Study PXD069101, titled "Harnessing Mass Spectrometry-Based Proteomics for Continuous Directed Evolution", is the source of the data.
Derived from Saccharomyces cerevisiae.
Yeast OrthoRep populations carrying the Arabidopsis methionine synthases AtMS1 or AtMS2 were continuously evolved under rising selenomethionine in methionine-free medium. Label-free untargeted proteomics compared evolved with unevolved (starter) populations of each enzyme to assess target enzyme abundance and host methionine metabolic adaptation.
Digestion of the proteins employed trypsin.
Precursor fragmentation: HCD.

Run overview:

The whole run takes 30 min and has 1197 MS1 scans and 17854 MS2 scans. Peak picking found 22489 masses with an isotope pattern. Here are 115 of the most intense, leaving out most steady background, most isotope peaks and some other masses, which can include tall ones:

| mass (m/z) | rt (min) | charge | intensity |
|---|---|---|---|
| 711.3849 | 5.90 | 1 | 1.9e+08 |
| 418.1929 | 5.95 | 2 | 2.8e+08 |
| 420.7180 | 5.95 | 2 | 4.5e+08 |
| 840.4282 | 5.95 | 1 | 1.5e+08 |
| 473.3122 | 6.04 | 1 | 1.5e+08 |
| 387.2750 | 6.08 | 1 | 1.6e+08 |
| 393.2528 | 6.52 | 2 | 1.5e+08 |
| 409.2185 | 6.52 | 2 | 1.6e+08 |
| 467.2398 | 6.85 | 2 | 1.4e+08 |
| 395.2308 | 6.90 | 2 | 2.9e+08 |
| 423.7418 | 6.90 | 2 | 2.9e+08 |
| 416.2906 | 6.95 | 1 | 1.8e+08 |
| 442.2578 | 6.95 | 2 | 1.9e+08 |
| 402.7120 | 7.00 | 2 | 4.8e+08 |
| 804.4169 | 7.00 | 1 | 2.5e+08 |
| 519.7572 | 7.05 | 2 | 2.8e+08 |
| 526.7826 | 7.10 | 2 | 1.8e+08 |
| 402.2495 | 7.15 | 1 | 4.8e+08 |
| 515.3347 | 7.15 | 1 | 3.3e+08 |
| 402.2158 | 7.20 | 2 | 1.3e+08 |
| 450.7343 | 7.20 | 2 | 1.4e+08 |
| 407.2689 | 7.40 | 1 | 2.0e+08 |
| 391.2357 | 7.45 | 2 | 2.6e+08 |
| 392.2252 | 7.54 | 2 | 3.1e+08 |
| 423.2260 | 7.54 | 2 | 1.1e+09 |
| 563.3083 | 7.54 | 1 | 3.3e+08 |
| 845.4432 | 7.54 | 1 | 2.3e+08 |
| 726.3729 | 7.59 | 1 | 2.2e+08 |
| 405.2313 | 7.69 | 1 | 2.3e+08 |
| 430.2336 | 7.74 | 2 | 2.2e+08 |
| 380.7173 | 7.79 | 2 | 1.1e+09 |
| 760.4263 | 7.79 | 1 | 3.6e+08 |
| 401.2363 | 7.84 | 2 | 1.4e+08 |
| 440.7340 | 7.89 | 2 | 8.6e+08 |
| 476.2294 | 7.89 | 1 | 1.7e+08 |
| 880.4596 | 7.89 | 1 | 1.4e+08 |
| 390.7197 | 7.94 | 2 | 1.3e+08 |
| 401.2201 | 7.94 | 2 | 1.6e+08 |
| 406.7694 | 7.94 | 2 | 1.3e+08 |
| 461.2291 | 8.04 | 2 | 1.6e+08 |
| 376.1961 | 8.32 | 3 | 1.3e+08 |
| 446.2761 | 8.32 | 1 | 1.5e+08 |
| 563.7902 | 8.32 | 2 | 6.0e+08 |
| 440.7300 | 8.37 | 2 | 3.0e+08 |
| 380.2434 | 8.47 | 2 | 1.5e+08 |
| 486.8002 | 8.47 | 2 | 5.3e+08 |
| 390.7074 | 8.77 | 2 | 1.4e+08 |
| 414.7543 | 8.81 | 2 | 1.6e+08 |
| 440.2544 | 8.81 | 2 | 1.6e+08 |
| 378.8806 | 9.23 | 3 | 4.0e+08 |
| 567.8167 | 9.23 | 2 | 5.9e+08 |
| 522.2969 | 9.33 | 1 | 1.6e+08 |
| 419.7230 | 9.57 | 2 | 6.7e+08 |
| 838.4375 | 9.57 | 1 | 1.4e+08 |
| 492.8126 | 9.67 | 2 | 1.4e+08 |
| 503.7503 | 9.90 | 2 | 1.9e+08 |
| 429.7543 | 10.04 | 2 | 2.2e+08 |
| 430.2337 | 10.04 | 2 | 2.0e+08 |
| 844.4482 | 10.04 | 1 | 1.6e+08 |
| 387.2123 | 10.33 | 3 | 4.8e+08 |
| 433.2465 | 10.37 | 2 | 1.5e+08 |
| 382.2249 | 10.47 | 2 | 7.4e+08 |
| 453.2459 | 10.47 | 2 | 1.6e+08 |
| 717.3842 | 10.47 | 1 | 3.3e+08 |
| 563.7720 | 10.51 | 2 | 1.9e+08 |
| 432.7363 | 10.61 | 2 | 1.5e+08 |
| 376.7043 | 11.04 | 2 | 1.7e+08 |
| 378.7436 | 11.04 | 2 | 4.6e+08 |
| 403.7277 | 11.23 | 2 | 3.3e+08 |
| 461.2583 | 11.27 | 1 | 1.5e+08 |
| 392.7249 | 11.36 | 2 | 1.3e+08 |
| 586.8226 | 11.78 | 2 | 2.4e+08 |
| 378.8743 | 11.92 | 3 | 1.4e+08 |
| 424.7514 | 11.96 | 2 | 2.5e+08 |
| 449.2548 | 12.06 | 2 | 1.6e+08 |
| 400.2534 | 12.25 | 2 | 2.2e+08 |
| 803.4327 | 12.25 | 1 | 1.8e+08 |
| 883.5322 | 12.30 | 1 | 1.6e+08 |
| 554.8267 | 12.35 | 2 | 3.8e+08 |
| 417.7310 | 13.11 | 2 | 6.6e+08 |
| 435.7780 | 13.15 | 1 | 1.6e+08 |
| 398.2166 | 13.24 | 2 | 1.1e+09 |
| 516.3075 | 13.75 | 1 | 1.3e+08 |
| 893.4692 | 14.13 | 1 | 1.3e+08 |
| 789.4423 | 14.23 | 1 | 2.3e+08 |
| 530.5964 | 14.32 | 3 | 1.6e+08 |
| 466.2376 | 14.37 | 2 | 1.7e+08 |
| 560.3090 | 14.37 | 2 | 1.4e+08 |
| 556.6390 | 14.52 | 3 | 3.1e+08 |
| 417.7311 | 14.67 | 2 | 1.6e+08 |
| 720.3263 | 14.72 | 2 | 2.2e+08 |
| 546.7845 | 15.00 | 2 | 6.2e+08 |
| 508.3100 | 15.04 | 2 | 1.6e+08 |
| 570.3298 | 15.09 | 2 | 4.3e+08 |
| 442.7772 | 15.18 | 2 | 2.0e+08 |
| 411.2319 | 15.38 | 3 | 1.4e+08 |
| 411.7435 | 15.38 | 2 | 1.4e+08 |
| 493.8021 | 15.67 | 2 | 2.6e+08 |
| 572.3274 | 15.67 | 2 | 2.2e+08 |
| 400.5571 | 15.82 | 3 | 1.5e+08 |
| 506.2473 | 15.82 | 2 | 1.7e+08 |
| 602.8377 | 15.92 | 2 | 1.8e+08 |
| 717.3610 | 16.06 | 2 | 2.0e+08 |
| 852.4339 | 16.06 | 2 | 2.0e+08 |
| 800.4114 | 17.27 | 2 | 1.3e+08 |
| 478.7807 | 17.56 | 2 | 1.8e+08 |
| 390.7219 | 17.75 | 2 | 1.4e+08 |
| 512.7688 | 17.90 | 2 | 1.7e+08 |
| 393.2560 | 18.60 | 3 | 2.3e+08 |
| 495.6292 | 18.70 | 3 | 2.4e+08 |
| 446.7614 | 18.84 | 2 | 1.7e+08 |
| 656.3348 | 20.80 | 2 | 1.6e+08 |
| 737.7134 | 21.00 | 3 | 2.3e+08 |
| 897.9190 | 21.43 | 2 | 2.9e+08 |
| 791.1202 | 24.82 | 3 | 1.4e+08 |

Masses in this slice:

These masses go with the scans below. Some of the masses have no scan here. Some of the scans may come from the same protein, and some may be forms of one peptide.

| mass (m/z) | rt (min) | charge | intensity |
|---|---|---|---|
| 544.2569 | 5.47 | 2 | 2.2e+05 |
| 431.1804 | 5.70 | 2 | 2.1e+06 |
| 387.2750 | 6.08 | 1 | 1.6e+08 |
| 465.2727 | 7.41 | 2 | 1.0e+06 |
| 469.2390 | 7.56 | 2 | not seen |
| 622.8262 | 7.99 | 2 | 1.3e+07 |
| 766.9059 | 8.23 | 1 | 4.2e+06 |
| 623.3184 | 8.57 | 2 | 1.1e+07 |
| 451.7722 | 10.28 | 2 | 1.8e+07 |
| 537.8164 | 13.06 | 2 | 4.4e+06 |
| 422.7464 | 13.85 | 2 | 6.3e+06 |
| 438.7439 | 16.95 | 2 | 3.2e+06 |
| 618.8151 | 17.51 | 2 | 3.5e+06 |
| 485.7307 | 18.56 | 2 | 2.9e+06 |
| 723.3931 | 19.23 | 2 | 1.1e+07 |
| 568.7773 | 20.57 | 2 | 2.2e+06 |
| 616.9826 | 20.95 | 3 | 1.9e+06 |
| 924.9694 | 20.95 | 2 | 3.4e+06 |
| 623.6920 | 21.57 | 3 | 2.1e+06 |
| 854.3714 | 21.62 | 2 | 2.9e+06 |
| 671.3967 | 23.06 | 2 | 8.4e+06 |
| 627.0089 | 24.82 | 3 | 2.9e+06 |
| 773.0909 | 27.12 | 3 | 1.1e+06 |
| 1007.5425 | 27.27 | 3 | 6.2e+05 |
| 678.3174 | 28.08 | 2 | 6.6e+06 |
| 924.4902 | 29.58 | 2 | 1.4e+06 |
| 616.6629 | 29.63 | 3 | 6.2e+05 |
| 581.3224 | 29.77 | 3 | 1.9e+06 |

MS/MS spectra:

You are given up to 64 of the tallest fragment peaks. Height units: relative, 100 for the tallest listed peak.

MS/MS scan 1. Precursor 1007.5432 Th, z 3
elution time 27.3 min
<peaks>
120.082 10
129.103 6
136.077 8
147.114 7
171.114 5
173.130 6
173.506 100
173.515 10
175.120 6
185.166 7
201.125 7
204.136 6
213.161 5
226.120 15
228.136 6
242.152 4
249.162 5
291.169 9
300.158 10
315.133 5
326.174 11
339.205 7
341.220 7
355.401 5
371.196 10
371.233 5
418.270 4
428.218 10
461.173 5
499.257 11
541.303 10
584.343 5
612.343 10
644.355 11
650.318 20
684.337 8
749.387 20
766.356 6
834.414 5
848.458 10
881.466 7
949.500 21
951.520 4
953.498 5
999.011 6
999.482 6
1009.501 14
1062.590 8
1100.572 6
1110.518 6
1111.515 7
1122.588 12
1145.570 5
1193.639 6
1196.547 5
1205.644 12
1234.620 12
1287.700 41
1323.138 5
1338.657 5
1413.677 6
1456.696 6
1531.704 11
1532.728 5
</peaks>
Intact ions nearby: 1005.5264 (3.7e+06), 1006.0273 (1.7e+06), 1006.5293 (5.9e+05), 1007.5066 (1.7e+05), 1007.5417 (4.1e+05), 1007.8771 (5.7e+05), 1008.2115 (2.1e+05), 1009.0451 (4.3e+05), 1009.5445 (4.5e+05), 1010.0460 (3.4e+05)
Annotation: 147.114: y1 +K, 204.136: y2 +G, 291.169: y3 +S, 650.318: y7, 749.387: y8 +V, 848.458: y9 +V, 949.500: y10 +T, 1062.590: y11 +I, 1287.700: y13 +PQ, 644.355: y13^2+, 242.152: b2 +LQ, 428.218: b4 +DA, 541.303: b5 +L, 612.343: b6 +A, 129.103: y1-18, 584.343: a6, 228.136: internal-LGG, 300.158: internal-DAL, 315.133: internal-QDA, 326.174: internal-PID, 339.205: internal-LPQ, 371.196: internal-DALA
Call: LQDALAPLGGGSQSPIDLPQITVVGSQSSGK
Confidence: probable, 90%
Lower-ranked matches: none
Source protein: Vacuolar protein sorting-associated protein 1 (VPS1, P21576)

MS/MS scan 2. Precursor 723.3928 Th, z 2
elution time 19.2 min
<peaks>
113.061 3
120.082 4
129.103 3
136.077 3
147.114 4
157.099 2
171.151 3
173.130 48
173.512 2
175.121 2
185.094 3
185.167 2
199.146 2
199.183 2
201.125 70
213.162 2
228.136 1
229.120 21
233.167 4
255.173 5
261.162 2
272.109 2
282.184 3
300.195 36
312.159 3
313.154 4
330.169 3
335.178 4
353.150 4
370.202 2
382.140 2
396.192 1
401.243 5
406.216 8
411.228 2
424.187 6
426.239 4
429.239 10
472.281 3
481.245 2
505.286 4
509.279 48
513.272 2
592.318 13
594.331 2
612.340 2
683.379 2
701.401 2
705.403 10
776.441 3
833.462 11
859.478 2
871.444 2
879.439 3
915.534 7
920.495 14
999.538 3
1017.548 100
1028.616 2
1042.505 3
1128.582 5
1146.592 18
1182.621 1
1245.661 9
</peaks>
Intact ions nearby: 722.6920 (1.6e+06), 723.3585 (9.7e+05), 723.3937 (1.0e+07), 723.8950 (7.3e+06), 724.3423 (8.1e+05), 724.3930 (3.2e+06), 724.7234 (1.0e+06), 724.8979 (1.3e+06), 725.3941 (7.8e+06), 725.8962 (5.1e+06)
Annotation: 147.114: y1 +K, 335.178: y3 +GM, 406.216: y4 +A, 505.286: y5 +V, 592.318: y6 +S, 705.403: y7 +L, 776.441: y8 +A, 833.462: y9 +G, 920.495: y10 +S, 1017.548: y11 +P, 509.279: y11^2+, 1146.592: y12 +E, 1245.661: y13 +V, 201.125: b2 +SI, 300.195: b3 +V, 429.239: b4 +E, 129.103: y1-18, 999.538: y11-18, 1128.582: y12-18, 282.184: b3-18, 411.228: b4-18, 173.130: a2, 401.243: a4, 157.099: internal-PS-28, 185.094: internal-PS, 185.167: internal-IV-28, 213.162: internal-IV, 228.136: internal-VAG, 229.120: internal-VE, 313.154: internal-PSGA, 426.239: internal-PSGAL, 513.272: internal-PSGALS
Call: SIVEPSGALSVAGMK
Confidence: confident, 99%
Lower-ranked matches: none
Source protein: Threonine dehydratase, mitochondrial (ILV1, P00927)

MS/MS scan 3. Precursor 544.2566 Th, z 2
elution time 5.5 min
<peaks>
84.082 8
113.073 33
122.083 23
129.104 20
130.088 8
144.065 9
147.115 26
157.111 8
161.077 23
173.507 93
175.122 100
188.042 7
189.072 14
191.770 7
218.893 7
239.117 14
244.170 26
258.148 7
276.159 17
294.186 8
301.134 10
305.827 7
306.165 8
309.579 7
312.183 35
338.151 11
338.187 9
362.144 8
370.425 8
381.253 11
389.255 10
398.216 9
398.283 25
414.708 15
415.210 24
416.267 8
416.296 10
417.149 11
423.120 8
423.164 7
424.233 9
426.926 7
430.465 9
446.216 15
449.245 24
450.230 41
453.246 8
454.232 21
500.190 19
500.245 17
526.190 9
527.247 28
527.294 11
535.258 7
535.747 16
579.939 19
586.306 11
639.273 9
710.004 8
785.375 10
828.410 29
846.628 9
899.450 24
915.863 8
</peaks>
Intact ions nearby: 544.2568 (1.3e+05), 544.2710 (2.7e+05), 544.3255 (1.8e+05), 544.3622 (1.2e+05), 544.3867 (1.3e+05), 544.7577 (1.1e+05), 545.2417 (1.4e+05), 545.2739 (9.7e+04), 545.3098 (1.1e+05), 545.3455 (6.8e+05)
Annotation: 175.122: y1 +R, 312.183: y2 +H, 449.245: y3 +H, 586.306: y4 +H, 828.410: y7 +GGQ, 414.708: y7^2+, 899.450: y8 +A, 450.230: y8^2+, 189.072: b2 +GM, 639.273: b7, 157.111: y1-18, 161.077: a2, 535.258: parent-18^2+, 535.747: parent-17^2+
Call: GMAGGQHHHR
Confidence: confident, 99%
Lower-ranked matches: none
Source protein: Large ribosomal subunit protein uL15 (RPL28, P02406)

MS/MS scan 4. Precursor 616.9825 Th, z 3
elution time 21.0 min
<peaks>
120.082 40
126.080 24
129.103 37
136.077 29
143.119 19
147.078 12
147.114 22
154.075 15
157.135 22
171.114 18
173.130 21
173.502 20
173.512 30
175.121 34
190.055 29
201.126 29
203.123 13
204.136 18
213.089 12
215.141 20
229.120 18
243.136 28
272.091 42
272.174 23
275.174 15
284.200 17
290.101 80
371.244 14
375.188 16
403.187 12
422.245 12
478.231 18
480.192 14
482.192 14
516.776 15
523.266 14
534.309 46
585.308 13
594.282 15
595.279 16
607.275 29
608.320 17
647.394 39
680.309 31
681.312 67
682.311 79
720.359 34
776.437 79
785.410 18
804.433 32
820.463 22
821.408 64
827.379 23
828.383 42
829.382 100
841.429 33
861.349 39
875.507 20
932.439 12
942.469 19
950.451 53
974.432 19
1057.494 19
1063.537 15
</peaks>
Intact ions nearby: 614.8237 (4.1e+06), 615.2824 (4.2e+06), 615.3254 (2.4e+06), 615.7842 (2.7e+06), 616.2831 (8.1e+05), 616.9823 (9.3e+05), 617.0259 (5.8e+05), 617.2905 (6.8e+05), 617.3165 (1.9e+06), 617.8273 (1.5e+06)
Annotation: 175.121: y1 +R, 272.174: y2 +P, 371.244: y3 +V, 534.309: y4 +Y, 647.394: y5 +L, 776.437: y6 +E, 875.507: y7 +V, 190.055: b1 +(ac)-M(ox), 861.349: b7, 974.432: b8 +L, 136.077: Y immonium
Call: (ac)-M(ox)ENDKGQLVELYVPR
Confidence: confident, 99%
Lower-ranked matches: none
Source protein: Small ribosomal subunit protein eS21A (RPS21A, P0C0V8) (or a close relative)
Likely also present: GLLETIESSER/2 at m/z 617.33, with 171.114: b2, 284.200: b3, 478.231: y4, 607.275: y5, 720.359: y6, 821.408: y7, 950.451: y8, 1063.537: y9

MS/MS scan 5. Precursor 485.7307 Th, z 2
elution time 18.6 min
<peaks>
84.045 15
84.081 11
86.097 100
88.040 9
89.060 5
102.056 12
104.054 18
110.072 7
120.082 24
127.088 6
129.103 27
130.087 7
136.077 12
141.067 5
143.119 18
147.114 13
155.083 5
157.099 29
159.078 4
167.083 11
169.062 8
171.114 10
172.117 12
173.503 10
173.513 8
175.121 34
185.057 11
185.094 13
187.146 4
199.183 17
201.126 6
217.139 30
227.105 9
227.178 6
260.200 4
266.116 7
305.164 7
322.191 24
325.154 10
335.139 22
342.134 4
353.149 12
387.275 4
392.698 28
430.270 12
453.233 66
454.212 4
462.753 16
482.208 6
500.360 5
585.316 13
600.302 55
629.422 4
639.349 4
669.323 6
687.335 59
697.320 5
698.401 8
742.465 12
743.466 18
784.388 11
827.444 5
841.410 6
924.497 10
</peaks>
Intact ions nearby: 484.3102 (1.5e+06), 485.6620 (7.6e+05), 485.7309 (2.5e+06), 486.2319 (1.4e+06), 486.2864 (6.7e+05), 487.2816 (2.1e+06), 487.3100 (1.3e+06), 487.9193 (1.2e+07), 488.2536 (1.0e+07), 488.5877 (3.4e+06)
Annotation: 175.121: y1 +R, 322.191: y2 +F, 453.233: y3 +M, 600.302: y4 +F, 687.335: y5 +S, 784.388: y6 +P, 392.698: y6^2+, 841.410: y7 +G, 305.164: y2-17, 669.323: y5-18, 169.062: b2-18, 266.116: b3-18, 353.149: b4-18, 102.056: a1, 159.078: a2, 84.045: E-18 immonium, 104.054: M immonium, 120.082: F immonium
Call: EGPSFMFR
Confidence: confident, 99%
Lower-ranked matches: none
Source protein: Mitochondrial dicarboxylate transporter (DIC1, Q06143)

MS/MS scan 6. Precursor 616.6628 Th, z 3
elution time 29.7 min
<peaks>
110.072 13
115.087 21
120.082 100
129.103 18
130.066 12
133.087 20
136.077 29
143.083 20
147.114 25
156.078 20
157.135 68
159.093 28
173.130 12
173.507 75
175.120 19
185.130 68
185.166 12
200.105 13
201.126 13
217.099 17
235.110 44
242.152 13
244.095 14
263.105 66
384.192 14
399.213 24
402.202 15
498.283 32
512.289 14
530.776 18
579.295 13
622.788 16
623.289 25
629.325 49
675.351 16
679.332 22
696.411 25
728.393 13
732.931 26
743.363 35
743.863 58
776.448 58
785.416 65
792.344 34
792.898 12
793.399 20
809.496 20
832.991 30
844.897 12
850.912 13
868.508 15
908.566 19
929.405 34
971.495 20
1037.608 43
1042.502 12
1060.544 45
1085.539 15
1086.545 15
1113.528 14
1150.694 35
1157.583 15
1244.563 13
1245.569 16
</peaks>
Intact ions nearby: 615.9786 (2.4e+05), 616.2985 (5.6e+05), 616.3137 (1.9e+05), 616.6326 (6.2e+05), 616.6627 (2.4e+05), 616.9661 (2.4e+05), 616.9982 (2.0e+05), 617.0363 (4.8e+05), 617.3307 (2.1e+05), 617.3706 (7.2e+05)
Annotation: 147.114: y1 +K, 1060.544: y9, 530.776: y9^2+, 200.105: b2 +QA, 512.289: b5 +LAQ, 675.351: b6 +Y, 129.103: y1-18, 136.077: Y immonium
Call: QALAQYLPSLEQIMDK
Confidence: probable, 90%
Lower-ranked matches: none
Source protein: C-22 sterol desaturase ERG5 (ERG5, P54781)

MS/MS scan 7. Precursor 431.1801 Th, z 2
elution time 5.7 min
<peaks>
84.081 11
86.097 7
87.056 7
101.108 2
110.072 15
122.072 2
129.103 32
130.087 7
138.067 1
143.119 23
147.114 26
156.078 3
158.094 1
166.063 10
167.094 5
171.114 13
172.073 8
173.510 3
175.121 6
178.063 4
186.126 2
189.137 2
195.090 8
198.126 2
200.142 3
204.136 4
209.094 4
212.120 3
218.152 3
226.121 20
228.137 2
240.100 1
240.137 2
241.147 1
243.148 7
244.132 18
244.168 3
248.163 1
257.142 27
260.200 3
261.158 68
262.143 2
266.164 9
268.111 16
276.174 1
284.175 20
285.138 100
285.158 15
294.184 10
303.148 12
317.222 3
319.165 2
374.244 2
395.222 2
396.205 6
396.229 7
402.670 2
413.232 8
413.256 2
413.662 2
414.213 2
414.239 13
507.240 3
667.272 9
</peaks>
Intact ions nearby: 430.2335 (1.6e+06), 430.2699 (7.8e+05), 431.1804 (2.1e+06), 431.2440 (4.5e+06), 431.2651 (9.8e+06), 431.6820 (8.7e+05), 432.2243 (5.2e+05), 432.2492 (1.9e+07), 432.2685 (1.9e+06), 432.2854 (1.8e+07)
Annotation: 175.121: y1 +R, 507.240: y4 +TAC(cam), 667.272: y5 +C(cam), 402.670: y6^2+ +H, 195.090: b2 +GH, 158.094: y1-17, 167.094: a2, 110.072: H immonium
Call: GHC(cam)TAC(cam)R
Confidence: probable, 90%
Lower-ranked matches: none
Source protein: Acetyl-CoA carboxylase (ACC1, Q00955)

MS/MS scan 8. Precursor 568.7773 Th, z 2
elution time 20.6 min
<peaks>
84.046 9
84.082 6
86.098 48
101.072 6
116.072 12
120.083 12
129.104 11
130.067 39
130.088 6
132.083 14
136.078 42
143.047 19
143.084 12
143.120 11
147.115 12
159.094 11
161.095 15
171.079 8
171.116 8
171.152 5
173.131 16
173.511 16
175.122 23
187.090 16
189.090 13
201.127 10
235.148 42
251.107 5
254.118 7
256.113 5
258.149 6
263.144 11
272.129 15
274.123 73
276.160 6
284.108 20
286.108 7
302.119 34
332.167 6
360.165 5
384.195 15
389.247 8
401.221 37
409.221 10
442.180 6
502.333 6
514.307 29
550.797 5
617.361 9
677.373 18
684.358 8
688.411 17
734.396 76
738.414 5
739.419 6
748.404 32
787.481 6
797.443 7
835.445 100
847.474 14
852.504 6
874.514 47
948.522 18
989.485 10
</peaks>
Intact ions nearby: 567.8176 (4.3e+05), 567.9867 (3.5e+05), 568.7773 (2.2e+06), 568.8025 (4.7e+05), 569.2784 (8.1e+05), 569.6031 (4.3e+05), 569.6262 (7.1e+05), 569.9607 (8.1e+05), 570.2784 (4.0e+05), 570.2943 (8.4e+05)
Annotation: 175.122: y1 +R, 401.221: y3 +PE, 514.307: y4 +L, 677.373: y5 +Y, 734.396: y6 +G, 835.445: y7 +T, 302.119: b2 +DW, 384.195: y3-17, 409.221: y7-18^2+, 284.108: b2-18, 442.180: b4-18, 274.123: a2, 84.046: E-18 immonium, 86.098: L/I immonium, 136.078: Y immonium, 159.094: W immonium
Call: DWTGYLPER
Confidence: confident, 99%
Lower-ranked matches: none
Source protein: Histidine--tRNA ligase, mitochondrial (HTS1, P07263)

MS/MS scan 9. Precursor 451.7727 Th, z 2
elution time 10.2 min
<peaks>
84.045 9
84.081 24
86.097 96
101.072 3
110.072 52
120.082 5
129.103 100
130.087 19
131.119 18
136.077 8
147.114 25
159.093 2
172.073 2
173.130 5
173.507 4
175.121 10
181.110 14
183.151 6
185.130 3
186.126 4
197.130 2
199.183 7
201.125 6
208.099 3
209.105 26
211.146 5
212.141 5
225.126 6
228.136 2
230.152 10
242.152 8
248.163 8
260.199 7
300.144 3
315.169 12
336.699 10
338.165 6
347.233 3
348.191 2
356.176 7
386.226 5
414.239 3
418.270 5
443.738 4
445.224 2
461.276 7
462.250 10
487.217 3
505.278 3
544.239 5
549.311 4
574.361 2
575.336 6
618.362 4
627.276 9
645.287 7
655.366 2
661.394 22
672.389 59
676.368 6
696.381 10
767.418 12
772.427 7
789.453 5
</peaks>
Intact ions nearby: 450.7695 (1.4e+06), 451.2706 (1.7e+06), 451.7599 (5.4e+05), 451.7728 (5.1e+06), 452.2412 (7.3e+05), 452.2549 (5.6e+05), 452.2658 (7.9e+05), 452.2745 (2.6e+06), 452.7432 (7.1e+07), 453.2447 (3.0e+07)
Annotation: 147.114: y1 +K, 248.163: y2 +T, 347.233: y3 +V, 461.276: y4 +N, 574.361: y5 +I, 661.394: y6 +S, 789.453: y7 +Q, 242.152: b2 +LQ, 129.103: y1-18, 130.087: y1-17, 230.152: y2-18, 772.427: y7-17, 386.226: y7-18^2+, 225.126: b2-17, 315.169: internal-SIN, 414.239: internal-SINV, 84.045: Q-17 immonium, 84.081: K-17 immonium, 86.097: L/I immonium, 101.072: Q immonium
Call: LQSINVTK
Confidence: confident, 99%
Lower-ranked matches: none
Source protein: Carbamoyl phosphate synthase arginine-specific small chain (CPA1, P07258)

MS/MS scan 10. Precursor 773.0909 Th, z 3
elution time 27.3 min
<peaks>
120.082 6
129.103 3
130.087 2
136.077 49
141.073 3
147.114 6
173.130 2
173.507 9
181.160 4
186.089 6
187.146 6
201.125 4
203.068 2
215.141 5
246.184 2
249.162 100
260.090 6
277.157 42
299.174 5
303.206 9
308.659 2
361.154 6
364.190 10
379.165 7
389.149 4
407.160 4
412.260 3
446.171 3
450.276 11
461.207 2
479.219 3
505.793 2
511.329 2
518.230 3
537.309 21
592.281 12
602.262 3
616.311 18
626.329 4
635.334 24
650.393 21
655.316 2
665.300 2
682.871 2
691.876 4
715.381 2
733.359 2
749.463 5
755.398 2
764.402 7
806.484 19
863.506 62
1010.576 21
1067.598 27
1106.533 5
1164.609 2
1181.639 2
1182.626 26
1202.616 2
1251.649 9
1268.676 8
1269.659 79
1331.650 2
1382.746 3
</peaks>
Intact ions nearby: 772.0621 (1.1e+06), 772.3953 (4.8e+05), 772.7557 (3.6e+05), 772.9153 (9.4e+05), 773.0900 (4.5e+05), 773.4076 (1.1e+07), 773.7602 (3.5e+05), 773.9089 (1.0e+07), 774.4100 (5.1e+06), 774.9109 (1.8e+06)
Annotation: 616.311: y6, 308.659: y6^2+, 715.381: y7 +V, 1106.533: y11, 186.089: b2 +GQ, 299.174: b3 +I, 412.260: b4 +L, 511.329: b5 +V, 120.082: F immonium, 136.077: Y immonium
Call: GQILVFTQPLIGNYGVPSGEAR with an M+1 precursor
Confidence: possible, 55%
Lower-ranked matches: anything else (possible, 45%)
Source protein: Carbamoyl phosphate synthase arginine-specific small chain (CPA1, P07258), if the peptide is right

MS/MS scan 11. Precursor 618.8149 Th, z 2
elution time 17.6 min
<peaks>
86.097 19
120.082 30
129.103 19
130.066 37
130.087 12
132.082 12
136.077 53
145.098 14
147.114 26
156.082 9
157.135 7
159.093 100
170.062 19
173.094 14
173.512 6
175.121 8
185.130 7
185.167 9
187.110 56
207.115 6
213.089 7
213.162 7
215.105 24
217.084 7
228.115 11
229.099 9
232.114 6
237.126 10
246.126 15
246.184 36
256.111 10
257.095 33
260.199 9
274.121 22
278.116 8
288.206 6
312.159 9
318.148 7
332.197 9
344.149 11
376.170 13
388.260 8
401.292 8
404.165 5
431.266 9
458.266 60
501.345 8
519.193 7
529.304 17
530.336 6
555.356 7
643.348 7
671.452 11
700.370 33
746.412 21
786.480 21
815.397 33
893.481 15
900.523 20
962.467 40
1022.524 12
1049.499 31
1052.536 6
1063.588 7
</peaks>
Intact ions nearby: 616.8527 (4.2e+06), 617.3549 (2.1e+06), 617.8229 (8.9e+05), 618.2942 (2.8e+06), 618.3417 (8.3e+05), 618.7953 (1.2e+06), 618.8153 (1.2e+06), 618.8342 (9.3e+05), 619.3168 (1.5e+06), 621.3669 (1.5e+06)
Annotation: 147.114: y1 +K, 332.197: y3 +NA, 431.266: y4 +V, 530.336: y5 +V, 746.412: y7 +SE, 893.481: y8 +F, 1022.524: y9 +E, 215.105: b2 +DV, 344.149: b3 +E, 129.103: y1-18, 130.087: y1-17, 187.110: a2, 120.082: F immonium
Call: DVEFSEVVNAK
Confidence: confident, 99%
Lower-ranked matches: none
Source protein: CCR4-associated factor 16 (CAF16, P43569)
Likely also present: WSFDGNAPDVK/2 at m/z 618.29, with 246.184: y2, 274.121: b2, 458.266: y4, 529.304: y5, 643.348: y6, 700.370: y7, 815.397: y8, 962.467: y9, 1049.499: y10

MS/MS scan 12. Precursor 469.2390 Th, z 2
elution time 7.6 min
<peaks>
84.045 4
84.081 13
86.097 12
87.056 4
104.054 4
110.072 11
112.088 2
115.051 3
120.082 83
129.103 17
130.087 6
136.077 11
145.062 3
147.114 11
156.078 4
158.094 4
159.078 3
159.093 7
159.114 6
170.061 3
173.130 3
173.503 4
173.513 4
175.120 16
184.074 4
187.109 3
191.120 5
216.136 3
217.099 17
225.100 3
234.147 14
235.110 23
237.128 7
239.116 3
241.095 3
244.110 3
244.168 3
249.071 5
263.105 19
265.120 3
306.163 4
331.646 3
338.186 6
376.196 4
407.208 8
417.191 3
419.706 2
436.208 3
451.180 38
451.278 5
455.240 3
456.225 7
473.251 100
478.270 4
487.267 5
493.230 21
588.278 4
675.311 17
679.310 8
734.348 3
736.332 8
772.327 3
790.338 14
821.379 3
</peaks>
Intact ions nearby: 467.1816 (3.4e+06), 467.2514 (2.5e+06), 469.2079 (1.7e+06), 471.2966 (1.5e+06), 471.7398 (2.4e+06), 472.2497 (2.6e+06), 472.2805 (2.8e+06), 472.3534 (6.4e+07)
Annotation: 147.114: y1 +K, 478.270: y4 +PSF, 129.103: y1-18, 130.087: y1-17, 84.081: K-17 immonium, 120.082: F immonium
Call: TDDKPSFK
Confidence: possible, 50%
Lower-ranked matches: TYDLPNSK (unlikely, 5%); anything else (possible, 45%)
The fragments do not clearly separate these candidates.
Source protein: Cystathionine beta-synthase (CYS4, P32582), if the peptide is right

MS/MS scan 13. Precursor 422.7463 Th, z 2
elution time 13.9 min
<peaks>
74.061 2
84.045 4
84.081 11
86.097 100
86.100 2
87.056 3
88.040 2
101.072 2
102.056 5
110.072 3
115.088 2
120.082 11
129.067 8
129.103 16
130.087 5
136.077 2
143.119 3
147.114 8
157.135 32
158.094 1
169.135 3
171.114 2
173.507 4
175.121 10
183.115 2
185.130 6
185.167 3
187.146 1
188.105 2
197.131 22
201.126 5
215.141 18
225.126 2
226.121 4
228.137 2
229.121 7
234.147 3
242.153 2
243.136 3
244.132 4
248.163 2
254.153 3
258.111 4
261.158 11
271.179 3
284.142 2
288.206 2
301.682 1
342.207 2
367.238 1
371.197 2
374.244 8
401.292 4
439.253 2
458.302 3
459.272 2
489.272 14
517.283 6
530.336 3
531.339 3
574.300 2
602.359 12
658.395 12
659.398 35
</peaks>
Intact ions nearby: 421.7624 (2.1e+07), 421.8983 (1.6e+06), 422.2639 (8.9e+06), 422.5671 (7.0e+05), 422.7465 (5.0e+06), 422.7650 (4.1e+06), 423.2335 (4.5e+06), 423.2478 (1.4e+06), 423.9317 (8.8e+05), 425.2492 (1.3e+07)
Annotation: 147.114: y1 +K, 261.158: y2 +N, 374.244: y3 +L, 489.272: y4 +D, 602.359: y5 +L, 301.682: y5^2+, 243.136: b2 +EI, 129.103: y1-18, 130.087: y1-17, 244.132: y2-17, 225.126: b2-18, 102.056: a1, 215.141: a2, 201.126: internal-LD-28, 228.137: internal-LN, 229.121: internal-LD, 342.207: internal-ILD, 84.045: E-18 immonium, 84.081: K-17 immonium, 86.097: L/I immonium, 87.056: N immonium, 88.040: D immonium
Call: EILDLNK
Confidence: confident, 98%
Lower-ranked matches: none
Source protein: Acetyl-CoA carboxylase (ACC1, Q00955)

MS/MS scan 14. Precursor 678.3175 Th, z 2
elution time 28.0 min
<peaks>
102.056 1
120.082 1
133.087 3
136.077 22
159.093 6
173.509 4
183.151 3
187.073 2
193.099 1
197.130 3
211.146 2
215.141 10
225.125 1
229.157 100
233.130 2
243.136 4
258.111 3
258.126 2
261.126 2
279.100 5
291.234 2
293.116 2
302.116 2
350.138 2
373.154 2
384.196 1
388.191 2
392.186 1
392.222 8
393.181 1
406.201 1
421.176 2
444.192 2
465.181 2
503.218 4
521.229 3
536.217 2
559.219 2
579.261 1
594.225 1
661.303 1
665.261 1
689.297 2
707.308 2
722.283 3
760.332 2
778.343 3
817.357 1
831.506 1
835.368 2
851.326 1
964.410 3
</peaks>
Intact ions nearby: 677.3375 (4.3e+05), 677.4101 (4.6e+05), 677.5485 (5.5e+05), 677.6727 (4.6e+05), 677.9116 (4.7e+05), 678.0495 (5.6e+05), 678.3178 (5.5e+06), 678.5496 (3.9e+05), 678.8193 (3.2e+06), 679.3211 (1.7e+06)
Annotation: 293.116: b2 +EY, 350.138: b3 +G, 421.176: b4 +A, 229.157: y2-17, 102.056: a1, 187.073: internal-AD, 215.141: internal-EI-28, 225.125: internal-EI-18, 243.136: internal-EI, 258.111: internal-GAE, 136.077: Y immonium
Call: EYGAEINADM(ox)VK
Confidence: likely, 80%
Lower-ranked matches: anything else (unlikely, 20%)
Source protein: Protein KRI1 (KRI1, P42846), if the peptide is right

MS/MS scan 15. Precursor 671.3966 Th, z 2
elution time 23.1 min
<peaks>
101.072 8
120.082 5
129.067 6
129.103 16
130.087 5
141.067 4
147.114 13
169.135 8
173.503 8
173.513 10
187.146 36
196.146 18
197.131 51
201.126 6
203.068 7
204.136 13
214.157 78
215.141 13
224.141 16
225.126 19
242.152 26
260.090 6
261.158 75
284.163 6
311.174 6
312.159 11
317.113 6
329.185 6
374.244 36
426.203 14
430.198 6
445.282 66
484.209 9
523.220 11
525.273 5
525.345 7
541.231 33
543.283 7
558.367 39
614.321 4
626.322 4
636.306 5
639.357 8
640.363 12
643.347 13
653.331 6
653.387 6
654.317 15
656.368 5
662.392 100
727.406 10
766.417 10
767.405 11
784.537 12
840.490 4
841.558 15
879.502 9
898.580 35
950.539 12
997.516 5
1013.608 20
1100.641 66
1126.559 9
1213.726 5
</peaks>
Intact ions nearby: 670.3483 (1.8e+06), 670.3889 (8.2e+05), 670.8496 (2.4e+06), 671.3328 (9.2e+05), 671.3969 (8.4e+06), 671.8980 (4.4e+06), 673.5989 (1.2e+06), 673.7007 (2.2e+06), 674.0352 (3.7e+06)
Annotation: 147.114: y1 +K, 204.136: y2 +G, 261.158: y3 +G, 374.244: y4 +I, 445.282: y5 +A, 558.367: y6 +I, 784.537: y8 +LL, 841.558: y9 +G, 898.580: y10 +G, 1013.608: y11 +D, 1100.641: y12 +S, 1213.726: y13 +L, 242.152: b2 +QL, 329.185: b3 +S, 129.103: y1-18, 130.087: y1-17, 224.141: b2-18, 225.126: b2-17, 311.174: b3-18, 312.159: b3-17, 426.203: b4-18, 484.209: b5-17, 541.231: b6-17, 653.331: b7-18, 654.317: b7-17, 766.417: b8-18, 767.405: b8-17, 879.502: b9-18, 950.539: b10-18, 101.072: a1, 214.157: a2, 662.392: parent-18^2+, 201.126: internal-LS, 203.068: internal-SD, 260.090: internal-SDG, 317.113: internal-SDGG
Call: QLSDGGLLIAIGGK
Confidence: confident, 99%
Lower-ranked matches: none
Source protein: Acetyl-CoA carboxylase (ACC1, Q00955)

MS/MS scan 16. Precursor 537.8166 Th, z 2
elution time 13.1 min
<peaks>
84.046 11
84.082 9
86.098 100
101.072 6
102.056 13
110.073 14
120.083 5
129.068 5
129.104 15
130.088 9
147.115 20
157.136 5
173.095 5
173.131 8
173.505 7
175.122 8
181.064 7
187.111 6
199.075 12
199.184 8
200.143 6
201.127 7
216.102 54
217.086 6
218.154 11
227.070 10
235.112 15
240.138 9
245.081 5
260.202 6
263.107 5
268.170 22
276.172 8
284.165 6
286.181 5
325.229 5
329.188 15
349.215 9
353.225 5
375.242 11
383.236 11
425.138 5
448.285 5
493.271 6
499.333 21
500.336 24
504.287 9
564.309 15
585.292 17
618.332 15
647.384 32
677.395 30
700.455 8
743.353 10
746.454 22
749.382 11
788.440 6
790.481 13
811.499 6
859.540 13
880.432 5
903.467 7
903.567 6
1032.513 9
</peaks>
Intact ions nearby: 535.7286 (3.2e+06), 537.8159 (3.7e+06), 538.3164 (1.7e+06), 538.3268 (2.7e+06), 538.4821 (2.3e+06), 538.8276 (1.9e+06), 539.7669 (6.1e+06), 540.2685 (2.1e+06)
Annotation: 147.115: y1 +K, 349.215: y3 +TT, 448.285: y4 +V, 647.384: y6 +AQ, 746.454: y7 +V, 859.540: y8 +L, 216.102: b2 +TN, 329.188: b3 +L, 129.104: y1-18, 130.088: y1-17, 199.075: b2-17, 84.046: Q-17 immonium, 84.082: K-17 immonium, 86.098: L/I immonium, 101.072: Q immonium
Call: TNLVAQVTTK
Confidence: confident, 99%
Lower-ranked matches: none
Source protein: Carbamoyl phosphate synthase arginine-specific small chain (CPA1, P07258)

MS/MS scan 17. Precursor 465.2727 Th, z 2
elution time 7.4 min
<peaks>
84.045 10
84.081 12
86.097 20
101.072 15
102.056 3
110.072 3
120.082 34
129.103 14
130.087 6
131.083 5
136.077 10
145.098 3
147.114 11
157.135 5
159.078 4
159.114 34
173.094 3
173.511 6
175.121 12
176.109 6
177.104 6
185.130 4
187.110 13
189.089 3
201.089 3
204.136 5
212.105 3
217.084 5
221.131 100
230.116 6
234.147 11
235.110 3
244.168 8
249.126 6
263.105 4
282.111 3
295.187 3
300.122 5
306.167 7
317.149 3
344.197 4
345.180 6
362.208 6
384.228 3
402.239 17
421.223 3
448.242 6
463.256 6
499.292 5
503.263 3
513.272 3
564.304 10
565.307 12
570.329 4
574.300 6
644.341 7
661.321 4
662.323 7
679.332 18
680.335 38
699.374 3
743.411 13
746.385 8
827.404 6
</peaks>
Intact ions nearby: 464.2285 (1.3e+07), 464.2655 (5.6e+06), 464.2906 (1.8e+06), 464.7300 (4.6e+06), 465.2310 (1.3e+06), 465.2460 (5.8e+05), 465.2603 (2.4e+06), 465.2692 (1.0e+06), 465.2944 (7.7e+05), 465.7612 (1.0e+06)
Annotation: none made
Call: no confident match

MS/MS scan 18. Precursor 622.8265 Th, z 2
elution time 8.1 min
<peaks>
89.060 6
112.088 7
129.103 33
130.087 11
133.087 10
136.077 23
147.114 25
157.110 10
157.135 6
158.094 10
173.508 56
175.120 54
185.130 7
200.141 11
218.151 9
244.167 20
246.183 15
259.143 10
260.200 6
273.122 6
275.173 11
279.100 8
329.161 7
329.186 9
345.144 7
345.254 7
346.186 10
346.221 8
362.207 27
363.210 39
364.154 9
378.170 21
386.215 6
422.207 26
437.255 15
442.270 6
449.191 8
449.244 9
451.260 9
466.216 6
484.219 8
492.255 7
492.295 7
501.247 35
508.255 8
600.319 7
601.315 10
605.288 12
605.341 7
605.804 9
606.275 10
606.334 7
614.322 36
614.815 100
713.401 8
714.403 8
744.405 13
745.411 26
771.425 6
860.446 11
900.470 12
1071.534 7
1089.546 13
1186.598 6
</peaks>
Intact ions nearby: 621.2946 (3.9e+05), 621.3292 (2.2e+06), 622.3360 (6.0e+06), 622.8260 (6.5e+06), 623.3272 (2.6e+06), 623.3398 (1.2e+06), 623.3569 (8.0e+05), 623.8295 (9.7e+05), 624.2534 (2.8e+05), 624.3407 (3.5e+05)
Annotation: 175.120: y1 +R, 346.186: y3 +NG, 744.405: y7, 386.215: b3 +RTQ, 501.247: b4 +D, 600.319: b5 +V, 713.401: b6 +L, 157.110: y1-18, 158.094: y1-17, 329.161: y3-17, 484.219: b4-17, 112.088: R-17 immonium
Call: RTQDVLGENGR
Confidence: confident, 99%
Lower-ranked matches: none
Source protein: Small ribosomal subunit protein uS3 (RPS3, P05750)

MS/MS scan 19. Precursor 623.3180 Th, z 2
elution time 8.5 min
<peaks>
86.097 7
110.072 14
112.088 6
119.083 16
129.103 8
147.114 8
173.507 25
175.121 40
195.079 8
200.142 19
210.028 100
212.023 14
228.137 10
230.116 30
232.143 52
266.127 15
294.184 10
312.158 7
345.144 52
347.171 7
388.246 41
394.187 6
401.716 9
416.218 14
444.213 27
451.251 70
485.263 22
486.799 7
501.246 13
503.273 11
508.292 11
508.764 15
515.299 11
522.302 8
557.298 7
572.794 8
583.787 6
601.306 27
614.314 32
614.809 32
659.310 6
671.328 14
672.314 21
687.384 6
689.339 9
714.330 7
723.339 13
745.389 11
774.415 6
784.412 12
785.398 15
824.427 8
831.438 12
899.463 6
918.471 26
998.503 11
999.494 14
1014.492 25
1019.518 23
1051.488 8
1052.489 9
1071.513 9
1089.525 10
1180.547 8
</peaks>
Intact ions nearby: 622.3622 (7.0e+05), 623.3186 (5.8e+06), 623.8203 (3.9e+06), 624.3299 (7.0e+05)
Annotation: 175.121: y1 +R, 388.246: y3 +GR, 503.273: y4 +N(deam), 689.339: y6 +GE, 401.716: y7^2+ +L, 451.251: y8^2+ +V, 508.764: y9^2+ +D, 572.794: y10^2+ +Q, 230.116: b2 +TQ, 345.144: b3 +D, 444.213: b4 +V, 557.298: b5 +L, 1071.513: b10, 485.263: y4-18, 671.328: y6-18, 672.314: y6-17, 784.412: y7-18, 785.398: y7-17, 998.503: y9-18, 999.494: y9-17, 416.218: a4, 614.809: parent-17^2+, 86.097: L/I immonium, 112.088: R-17 immonium
Call: TQDVLGEN(deam)GRR
Confidence: probable, 95%
Lower-ranked matches: none
Source protein: Small ribosomal subunit protein uS3 (RPS3, P05750)

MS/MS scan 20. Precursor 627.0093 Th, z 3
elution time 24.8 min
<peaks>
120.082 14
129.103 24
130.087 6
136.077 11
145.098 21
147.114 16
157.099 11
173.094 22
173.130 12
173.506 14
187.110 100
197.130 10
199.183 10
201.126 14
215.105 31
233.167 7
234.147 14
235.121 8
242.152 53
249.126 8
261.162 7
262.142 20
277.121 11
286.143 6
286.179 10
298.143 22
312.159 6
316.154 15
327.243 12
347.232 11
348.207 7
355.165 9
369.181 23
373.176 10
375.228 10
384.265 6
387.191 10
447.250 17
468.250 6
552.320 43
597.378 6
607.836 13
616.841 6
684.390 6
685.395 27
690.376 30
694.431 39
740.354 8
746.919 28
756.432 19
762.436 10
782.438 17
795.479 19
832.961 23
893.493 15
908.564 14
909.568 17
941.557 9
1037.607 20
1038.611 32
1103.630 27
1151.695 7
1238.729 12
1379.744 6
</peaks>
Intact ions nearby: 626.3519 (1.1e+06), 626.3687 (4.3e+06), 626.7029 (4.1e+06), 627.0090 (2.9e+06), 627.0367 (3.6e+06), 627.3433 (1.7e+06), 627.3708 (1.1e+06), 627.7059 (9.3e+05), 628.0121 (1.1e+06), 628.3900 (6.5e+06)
Annotation: 147.114: y1 +K, 262.142: y2 +D, 375.228: y3 +I, 685.395: y6 +PNV, 756.432: y7 +A, 893.493: y8 +H, 447.250: y8^2+, 1103.630: y10 +PL, 552.320: y10^2+, 616.841: y11^2+ +E, 1379.744: y12 +F, 690.376: y12^2+, 746.919: y13^2+ +I, 782.438: y14^2+ +A, 832.961: y15^2+ +T, 215.105: b2 +DV, 316.154: b3 +T, 387.191: b4 +A, 129.103: y1-18, 130.087: y1-17, 607.836: y11-18^2+, 298.143: b3-18, 369.181: b4-18, 187.110: a2, 145.098: internal-TA-28, 173.094: internal-TA, 173.130: internal-VT-28, 201.126: internal-VT, 233.167: internal-IF-28, 249.126: internal-FE-28, 261.162: internal-IF, 277.121: internal-FE, 286.179: internal-TAI, 348.207: internal-PLH, 120.082: F immonium
Call: DVTAIFEPLHAPNVIDK
Confidence: confident, 99%
Lower-ranked matches: none
Source protein: L-lactate dehydrogenase (cytochrome) (CYB2, P00175)

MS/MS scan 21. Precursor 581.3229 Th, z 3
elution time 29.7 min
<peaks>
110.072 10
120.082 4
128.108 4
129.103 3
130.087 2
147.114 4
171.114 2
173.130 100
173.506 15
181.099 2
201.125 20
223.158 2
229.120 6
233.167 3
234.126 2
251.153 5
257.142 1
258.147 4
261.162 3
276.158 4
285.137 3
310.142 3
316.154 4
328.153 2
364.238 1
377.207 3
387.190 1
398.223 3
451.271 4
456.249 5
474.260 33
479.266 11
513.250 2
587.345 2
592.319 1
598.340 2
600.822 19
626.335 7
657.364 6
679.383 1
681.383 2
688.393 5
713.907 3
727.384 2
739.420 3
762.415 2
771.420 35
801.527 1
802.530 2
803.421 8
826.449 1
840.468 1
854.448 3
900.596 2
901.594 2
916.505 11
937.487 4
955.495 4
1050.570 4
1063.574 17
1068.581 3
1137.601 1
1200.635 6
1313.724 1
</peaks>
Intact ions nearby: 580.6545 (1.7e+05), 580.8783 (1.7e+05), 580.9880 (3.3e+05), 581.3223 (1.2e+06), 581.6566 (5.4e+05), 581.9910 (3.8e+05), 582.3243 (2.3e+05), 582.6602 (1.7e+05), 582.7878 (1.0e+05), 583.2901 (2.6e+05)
Annotation: 147.114: y1 +K, 276.158: y2 +E, 377.207: y3 +T, 474.260: y4 +P, 587.345: y5 +L, 688.393: y6 +T, 803.421: y7 +D, 916.505: y8 +I, 1063.574: y9 +F, 1200.635: y10 +H, 600.822: y10^2+, 1313.724: y11 +L, 657.364: y11^2+, 713.907: y12^2+ +I, 771.420: y13^2+ +D, 201.125: b2 +SI, 316.154: b3 +D, 679.383: b6 +ILH, 826.449: b7 +F, 129.103: y1-18, 130.087: y1-17, 258.147: y2-18, 456.249: y4-18, 229.120: y4-17^2+, 762.415: y13-18^2+, 1137.601: b10-18, 173.130: a2, 223.158: internal-LH-28, 233.167: internal-FI-28, 251.153: internal-LH, 257.142: internal-HF-28, 261.162: internal-FI, 285.137: internal-HF, 310.142: internal-PTE-18, 328.153: internal-PTE, 364.238: internal-ILH, 398.223: internal-LHF, 479.266: internal-DILH, 513.250: internal-HFID, 110.072: H immonium, 120.082: F immonium
Call: SIDILHFIDTLPTEK
Confidence: confident, 99%
Lower-ranked matches: none
Source protein: Uncharacterized hydrolase YOR131C (YOR131C, Q12486)

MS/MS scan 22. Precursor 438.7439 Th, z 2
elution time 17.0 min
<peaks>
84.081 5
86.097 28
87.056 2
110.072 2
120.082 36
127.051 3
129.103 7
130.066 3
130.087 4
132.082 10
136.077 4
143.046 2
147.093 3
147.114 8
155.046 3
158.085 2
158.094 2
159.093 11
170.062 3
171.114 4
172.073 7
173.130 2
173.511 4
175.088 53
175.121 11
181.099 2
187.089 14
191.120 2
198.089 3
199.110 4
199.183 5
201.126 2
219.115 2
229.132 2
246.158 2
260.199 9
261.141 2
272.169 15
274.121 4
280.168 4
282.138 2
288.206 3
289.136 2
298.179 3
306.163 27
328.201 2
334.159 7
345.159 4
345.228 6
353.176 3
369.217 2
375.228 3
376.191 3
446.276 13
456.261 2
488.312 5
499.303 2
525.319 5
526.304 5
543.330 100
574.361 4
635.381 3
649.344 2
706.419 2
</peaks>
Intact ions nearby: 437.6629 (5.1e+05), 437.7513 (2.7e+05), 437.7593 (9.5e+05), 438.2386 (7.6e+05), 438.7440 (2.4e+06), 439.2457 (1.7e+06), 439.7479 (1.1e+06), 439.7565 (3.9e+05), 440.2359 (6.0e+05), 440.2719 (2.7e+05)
Annotation: 175.121: y1 +R, 246.158: y2 +A, 345.228: y3 +V, 446.276: y4 +T, 543.330: y5 +P, 272.169: y5^2+, 334.159: b2 +FW, 158.094: y1-17, 229.132: y2-17, 328.201: y3-17, 525.319: y5-18, 526.304: y5-17, 306.163: a2, 171.114: internal-VA, 173.130: internal-TV-28, 181.099: internal-PT-18, 199.110: internal-PT, 201.126: internal-TV, 280.168: internal-PTV-18, 298.179: internal-PTV, 369.217: internal-PTVA, 120.082: F immonium, 159.093: W immonium
Call: FWPTVAR
Confidence: confident, 99%
Lower-ranked matches: none
Source protein: Glycine dehydrogenase (decarboxylating), mitochondrial (GCV2, P49095)

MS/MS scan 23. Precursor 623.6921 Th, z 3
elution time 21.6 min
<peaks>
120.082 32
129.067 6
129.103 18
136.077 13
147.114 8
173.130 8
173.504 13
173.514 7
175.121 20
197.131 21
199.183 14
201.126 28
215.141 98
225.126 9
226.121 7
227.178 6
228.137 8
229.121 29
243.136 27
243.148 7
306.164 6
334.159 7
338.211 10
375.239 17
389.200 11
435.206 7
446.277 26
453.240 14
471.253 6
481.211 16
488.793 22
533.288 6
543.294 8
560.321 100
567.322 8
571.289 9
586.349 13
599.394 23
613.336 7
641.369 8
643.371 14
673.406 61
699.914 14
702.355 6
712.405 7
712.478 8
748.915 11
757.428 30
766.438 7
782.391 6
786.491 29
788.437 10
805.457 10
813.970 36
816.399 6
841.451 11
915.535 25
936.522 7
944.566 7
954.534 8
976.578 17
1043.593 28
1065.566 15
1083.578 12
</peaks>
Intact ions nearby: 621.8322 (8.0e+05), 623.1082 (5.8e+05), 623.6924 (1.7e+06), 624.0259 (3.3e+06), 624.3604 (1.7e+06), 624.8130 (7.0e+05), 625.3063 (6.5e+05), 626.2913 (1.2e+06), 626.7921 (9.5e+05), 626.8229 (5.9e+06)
Annotation: 175.121: y1 +R, 375.239: y3 +SI, 446.277: y4 +A, 560.321: y5 +N, 673.406: y6 +I, 786.491: y7 +L, 915.535: y8 +E, 1043.593: y9 +Q, 586.349: y10^2+ +K, 643.371: y11^2+ +N, 699.914: y12^2+ +L, 757.428: y13^2+ +D, 813.970: y14^2+ +L, 243.136: b2 +EI, 471.253: b4 +LD, 954.534: b8, 1083.578: b9 +E, 712.405: b12^2+ +LIN, 543.294: y5-17, 748.915: y13-17^2+, 805.457: y14-17^2+, 225.126: b2-18, 338.211: b3-18, 453.240: b4-18, 936.522: b8-18, 1065.566: b9-18, 533.288: b9-18^2+, 215.141: a2, 173.130: internal-SI-28, 199.183: internal-IL-28, 201.126: internal-SI, 227.178: internal-IL, 228.137: internal-LN, 229.121: internal-LD, 243.148: internal-NK
Call: EILDLNKQELINASIR
Confidence: confident, 99%
Lower-ranked matches: none
Source protein: Acetyl-CoA carboxylase (ACC1, Q00955)

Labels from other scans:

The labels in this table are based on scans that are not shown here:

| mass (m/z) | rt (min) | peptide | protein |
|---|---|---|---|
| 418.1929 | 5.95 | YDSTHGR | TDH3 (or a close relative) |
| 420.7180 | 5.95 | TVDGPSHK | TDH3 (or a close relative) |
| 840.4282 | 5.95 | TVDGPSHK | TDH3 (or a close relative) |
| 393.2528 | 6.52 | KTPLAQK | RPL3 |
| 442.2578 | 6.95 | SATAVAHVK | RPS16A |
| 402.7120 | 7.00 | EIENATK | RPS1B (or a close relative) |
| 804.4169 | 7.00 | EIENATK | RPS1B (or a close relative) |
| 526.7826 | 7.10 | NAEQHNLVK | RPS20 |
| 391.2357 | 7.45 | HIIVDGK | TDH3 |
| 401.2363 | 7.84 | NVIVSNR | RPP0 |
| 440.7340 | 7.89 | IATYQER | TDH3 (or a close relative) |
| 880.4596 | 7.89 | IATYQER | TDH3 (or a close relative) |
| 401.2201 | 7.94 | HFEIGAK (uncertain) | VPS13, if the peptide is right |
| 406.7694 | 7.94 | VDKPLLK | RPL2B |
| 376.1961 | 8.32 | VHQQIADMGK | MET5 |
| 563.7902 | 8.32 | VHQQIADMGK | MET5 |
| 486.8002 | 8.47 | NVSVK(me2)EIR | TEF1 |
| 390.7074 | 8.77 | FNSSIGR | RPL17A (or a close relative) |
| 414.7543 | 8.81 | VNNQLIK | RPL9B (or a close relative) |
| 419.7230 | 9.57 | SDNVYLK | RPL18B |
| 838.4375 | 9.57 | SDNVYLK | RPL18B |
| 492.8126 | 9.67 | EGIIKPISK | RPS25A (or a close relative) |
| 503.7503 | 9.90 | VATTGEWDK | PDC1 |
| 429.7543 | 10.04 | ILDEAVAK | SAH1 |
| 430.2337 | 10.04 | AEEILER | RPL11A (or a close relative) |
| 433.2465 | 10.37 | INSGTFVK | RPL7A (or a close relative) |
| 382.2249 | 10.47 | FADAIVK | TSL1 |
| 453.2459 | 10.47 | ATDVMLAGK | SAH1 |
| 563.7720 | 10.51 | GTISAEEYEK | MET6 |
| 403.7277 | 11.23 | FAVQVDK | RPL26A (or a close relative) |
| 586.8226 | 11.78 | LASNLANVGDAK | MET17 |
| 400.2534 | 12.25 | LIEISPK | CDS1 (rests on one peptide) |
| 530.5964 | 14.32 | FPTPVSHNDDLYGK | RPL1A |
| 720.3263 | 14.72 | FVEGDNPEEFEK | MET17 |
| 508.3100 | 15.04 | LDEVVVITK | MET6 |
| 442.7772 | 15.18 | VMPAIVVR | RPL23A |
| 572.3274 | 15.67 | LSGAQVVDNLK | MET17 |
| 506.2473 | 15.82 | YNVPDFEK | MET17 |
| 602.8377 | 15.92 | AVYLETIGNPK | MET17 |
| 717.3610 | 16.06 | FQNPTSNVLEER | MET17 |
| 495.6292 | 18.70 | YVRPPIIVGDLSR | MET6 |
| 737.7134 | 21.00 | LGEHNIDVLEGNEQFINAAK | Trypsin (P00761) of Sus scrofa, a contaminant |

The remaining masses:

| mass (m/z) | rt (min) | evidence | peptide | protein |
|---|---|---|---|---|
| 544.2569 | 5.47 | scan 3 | GMAGGQHHHR | RPL28 |
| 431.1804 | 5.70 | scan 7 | GHC(cam)TAC(cam)R | ACC1 |
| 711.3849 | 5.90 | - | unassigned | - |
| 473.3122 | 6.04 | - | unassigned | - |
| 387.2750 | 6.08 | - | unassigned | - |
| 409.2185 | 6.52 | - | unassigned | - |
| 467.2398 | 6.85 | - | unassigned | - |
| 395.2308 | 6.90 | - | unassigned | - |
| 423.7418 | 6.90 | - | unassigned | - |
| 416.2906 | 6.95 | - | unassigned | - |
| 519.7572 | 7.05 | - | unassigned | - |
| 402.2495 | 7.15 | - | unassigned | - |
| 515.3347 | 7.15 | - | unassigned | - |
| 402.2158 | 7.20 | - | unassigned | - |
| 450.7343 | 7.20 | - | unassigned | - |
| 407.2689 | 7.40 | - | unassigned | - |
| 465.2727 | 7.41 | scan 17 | unassigned | - |
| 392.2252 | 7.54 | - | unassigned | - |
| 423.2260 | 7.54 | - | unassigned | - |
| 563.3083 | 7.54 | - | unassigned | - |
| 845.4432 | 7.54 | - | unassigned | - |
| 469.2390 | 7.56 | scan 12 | TDDKPSFK (uncertain) | CYS4, if the peptide is right |
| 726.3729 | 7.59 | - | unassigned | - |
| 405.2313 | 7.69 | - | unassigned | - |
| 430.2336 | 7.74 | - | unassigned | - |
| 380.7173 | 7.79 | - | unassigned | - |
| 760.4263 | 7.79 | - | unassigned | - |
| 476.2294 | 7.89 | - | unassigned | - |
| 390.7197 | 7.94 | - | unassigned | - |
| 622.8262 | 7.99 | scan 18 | RTQDVLGENGR | RPS3 |
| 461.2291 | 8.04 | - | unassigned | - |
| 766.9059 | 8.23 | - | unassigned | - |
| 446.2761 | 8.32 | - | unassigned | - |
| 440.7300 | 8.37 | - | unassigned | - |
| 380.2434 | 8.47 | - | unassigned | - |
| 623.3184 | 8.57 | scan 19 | TQDVLGEN(deam)GRR | RPS3 |
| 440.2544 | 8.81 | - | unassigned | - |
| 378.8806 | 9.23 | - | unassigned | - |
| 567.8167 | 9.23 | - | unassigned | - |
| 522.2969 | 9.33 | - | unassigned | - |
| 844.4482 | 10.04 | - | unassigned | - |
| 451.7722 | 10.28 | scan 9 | LQSINVTK | CPA1 |
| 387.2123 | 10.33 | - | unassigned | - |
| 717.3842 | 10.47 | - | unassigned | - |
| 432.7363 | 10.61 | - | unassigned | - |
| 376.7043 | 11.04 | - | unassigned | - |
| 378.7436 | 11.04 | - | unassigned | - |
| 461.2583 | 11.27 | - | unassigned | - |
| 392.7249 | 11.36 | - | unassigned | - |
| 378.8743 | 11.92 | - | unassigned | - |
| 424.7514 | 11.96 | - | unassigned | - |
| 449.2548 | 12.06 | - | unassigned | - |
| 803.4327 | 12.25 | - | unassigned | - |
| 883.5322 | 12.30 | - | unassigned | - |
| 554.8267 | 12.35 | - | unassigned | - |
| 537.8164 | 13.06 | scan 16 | TNLVAQVTTK | CPA1 |
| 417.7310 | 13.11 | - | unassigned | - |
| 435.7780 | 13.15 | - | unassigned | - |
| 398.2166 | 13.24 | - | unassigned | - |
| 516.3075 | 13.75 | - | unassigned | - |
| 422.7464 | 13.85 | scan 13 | EILDLNK | ACC1 |
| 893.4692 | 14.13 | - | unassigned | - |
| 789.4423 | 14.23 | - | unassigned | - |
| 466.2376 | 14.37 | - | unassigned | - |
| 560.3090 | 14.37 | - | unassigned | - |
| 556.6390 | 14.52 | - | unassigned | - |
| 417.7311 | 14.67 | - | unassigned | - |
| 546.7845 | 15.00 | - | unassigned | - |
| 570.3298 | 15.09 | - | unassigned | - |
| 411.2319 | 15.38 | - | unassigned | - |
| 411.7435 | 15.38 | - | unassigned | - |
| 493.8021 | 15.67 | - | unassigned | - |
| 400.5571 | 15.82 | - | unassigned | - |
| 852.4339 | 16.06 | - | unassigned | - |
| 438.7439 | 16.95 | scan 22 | FWPTVAR | GCV2 |
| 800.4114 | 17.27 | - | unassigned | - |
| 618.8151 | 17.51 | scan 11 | DVEFSEVVNAK | CAF16 |
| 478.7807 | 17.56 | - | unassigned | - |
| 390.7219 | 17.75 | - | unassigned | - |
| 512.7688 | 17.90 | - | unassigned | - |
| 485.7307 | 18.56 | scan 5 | EGPSFMFR | DIC1 |
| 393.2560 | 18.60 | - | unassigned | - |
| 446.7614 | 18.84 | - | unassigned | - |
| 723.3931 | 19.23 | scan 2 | SIVEPSGALSVAGMK | ILV1 |
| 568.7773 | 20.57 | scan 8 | DWTGYLPER | HTS1 |
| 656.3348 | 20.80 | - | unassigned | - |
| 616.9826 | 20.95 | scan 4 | (ac)-M(ox)ENDKGQLVELYVPR | RPS21A (or a close relative) |
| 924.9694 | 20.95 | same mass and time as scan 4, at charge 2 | (ac)-M(ox)ENDKGQLVELYVPR | RPS21A (or a close relative) |
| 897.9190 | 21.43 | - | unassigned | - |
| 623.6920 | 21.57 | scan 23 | EILDLNKQELINASIR | ACC1 |
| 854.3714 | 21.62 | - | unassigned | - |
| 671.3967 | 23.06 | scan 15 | QLSDGGLLIAIGGK | ACC1 |
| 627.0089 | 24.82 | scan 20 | DVTAIFEPLHAPNVIDK | CYB2 |
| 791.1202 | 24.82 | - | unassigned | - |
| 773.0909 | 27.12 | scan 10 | GQILVFTQPLIGNYGVPSGEAR with an M+1 precursor (uncertain) | CPA1, if the peptide is right |
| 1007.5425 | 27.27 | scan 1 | LQDALAPLGGGSQSPIDLPQITVVGSQSSGK | VPS1 |
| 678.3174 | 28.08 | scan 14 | EYGAEINADM(ox)VK (uncertain) | KRI1, if the peptide is right |
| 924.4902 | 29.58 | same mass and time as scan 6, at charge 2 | QALAQYLPSLEQIMDK | ERG5 |
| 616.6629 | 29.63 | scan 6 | QALAQYLPSLEQIMDK | ERG5 |
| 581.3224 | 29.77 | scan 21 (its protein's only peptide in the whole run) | SIDILHFIDTLPTEK | YOR131C (rests on one peptide) |

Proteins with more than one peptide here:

- Scans 7, 13, 15 and 23: 4 peptides of Acetyl-CoA carboxylase (ACC1, Q00955). These scans cover residues 452-458, 657-670 and 1244-1259 of its 2233 residues.
- Scans 9 and 16: 2 peptides of Carbamoyl phosphate synthase arginine-specific small chain (CPA1, P07258). These scans cover residues 161-170 and 396-403 of its 411 residues. Scan 10 may belong here too.
- Scans 18 and 19: 2 peptides of Small ribosomal subunit protein uS3 (RPS3, P05750). These scans cover residues 54-65 of its 240 residues.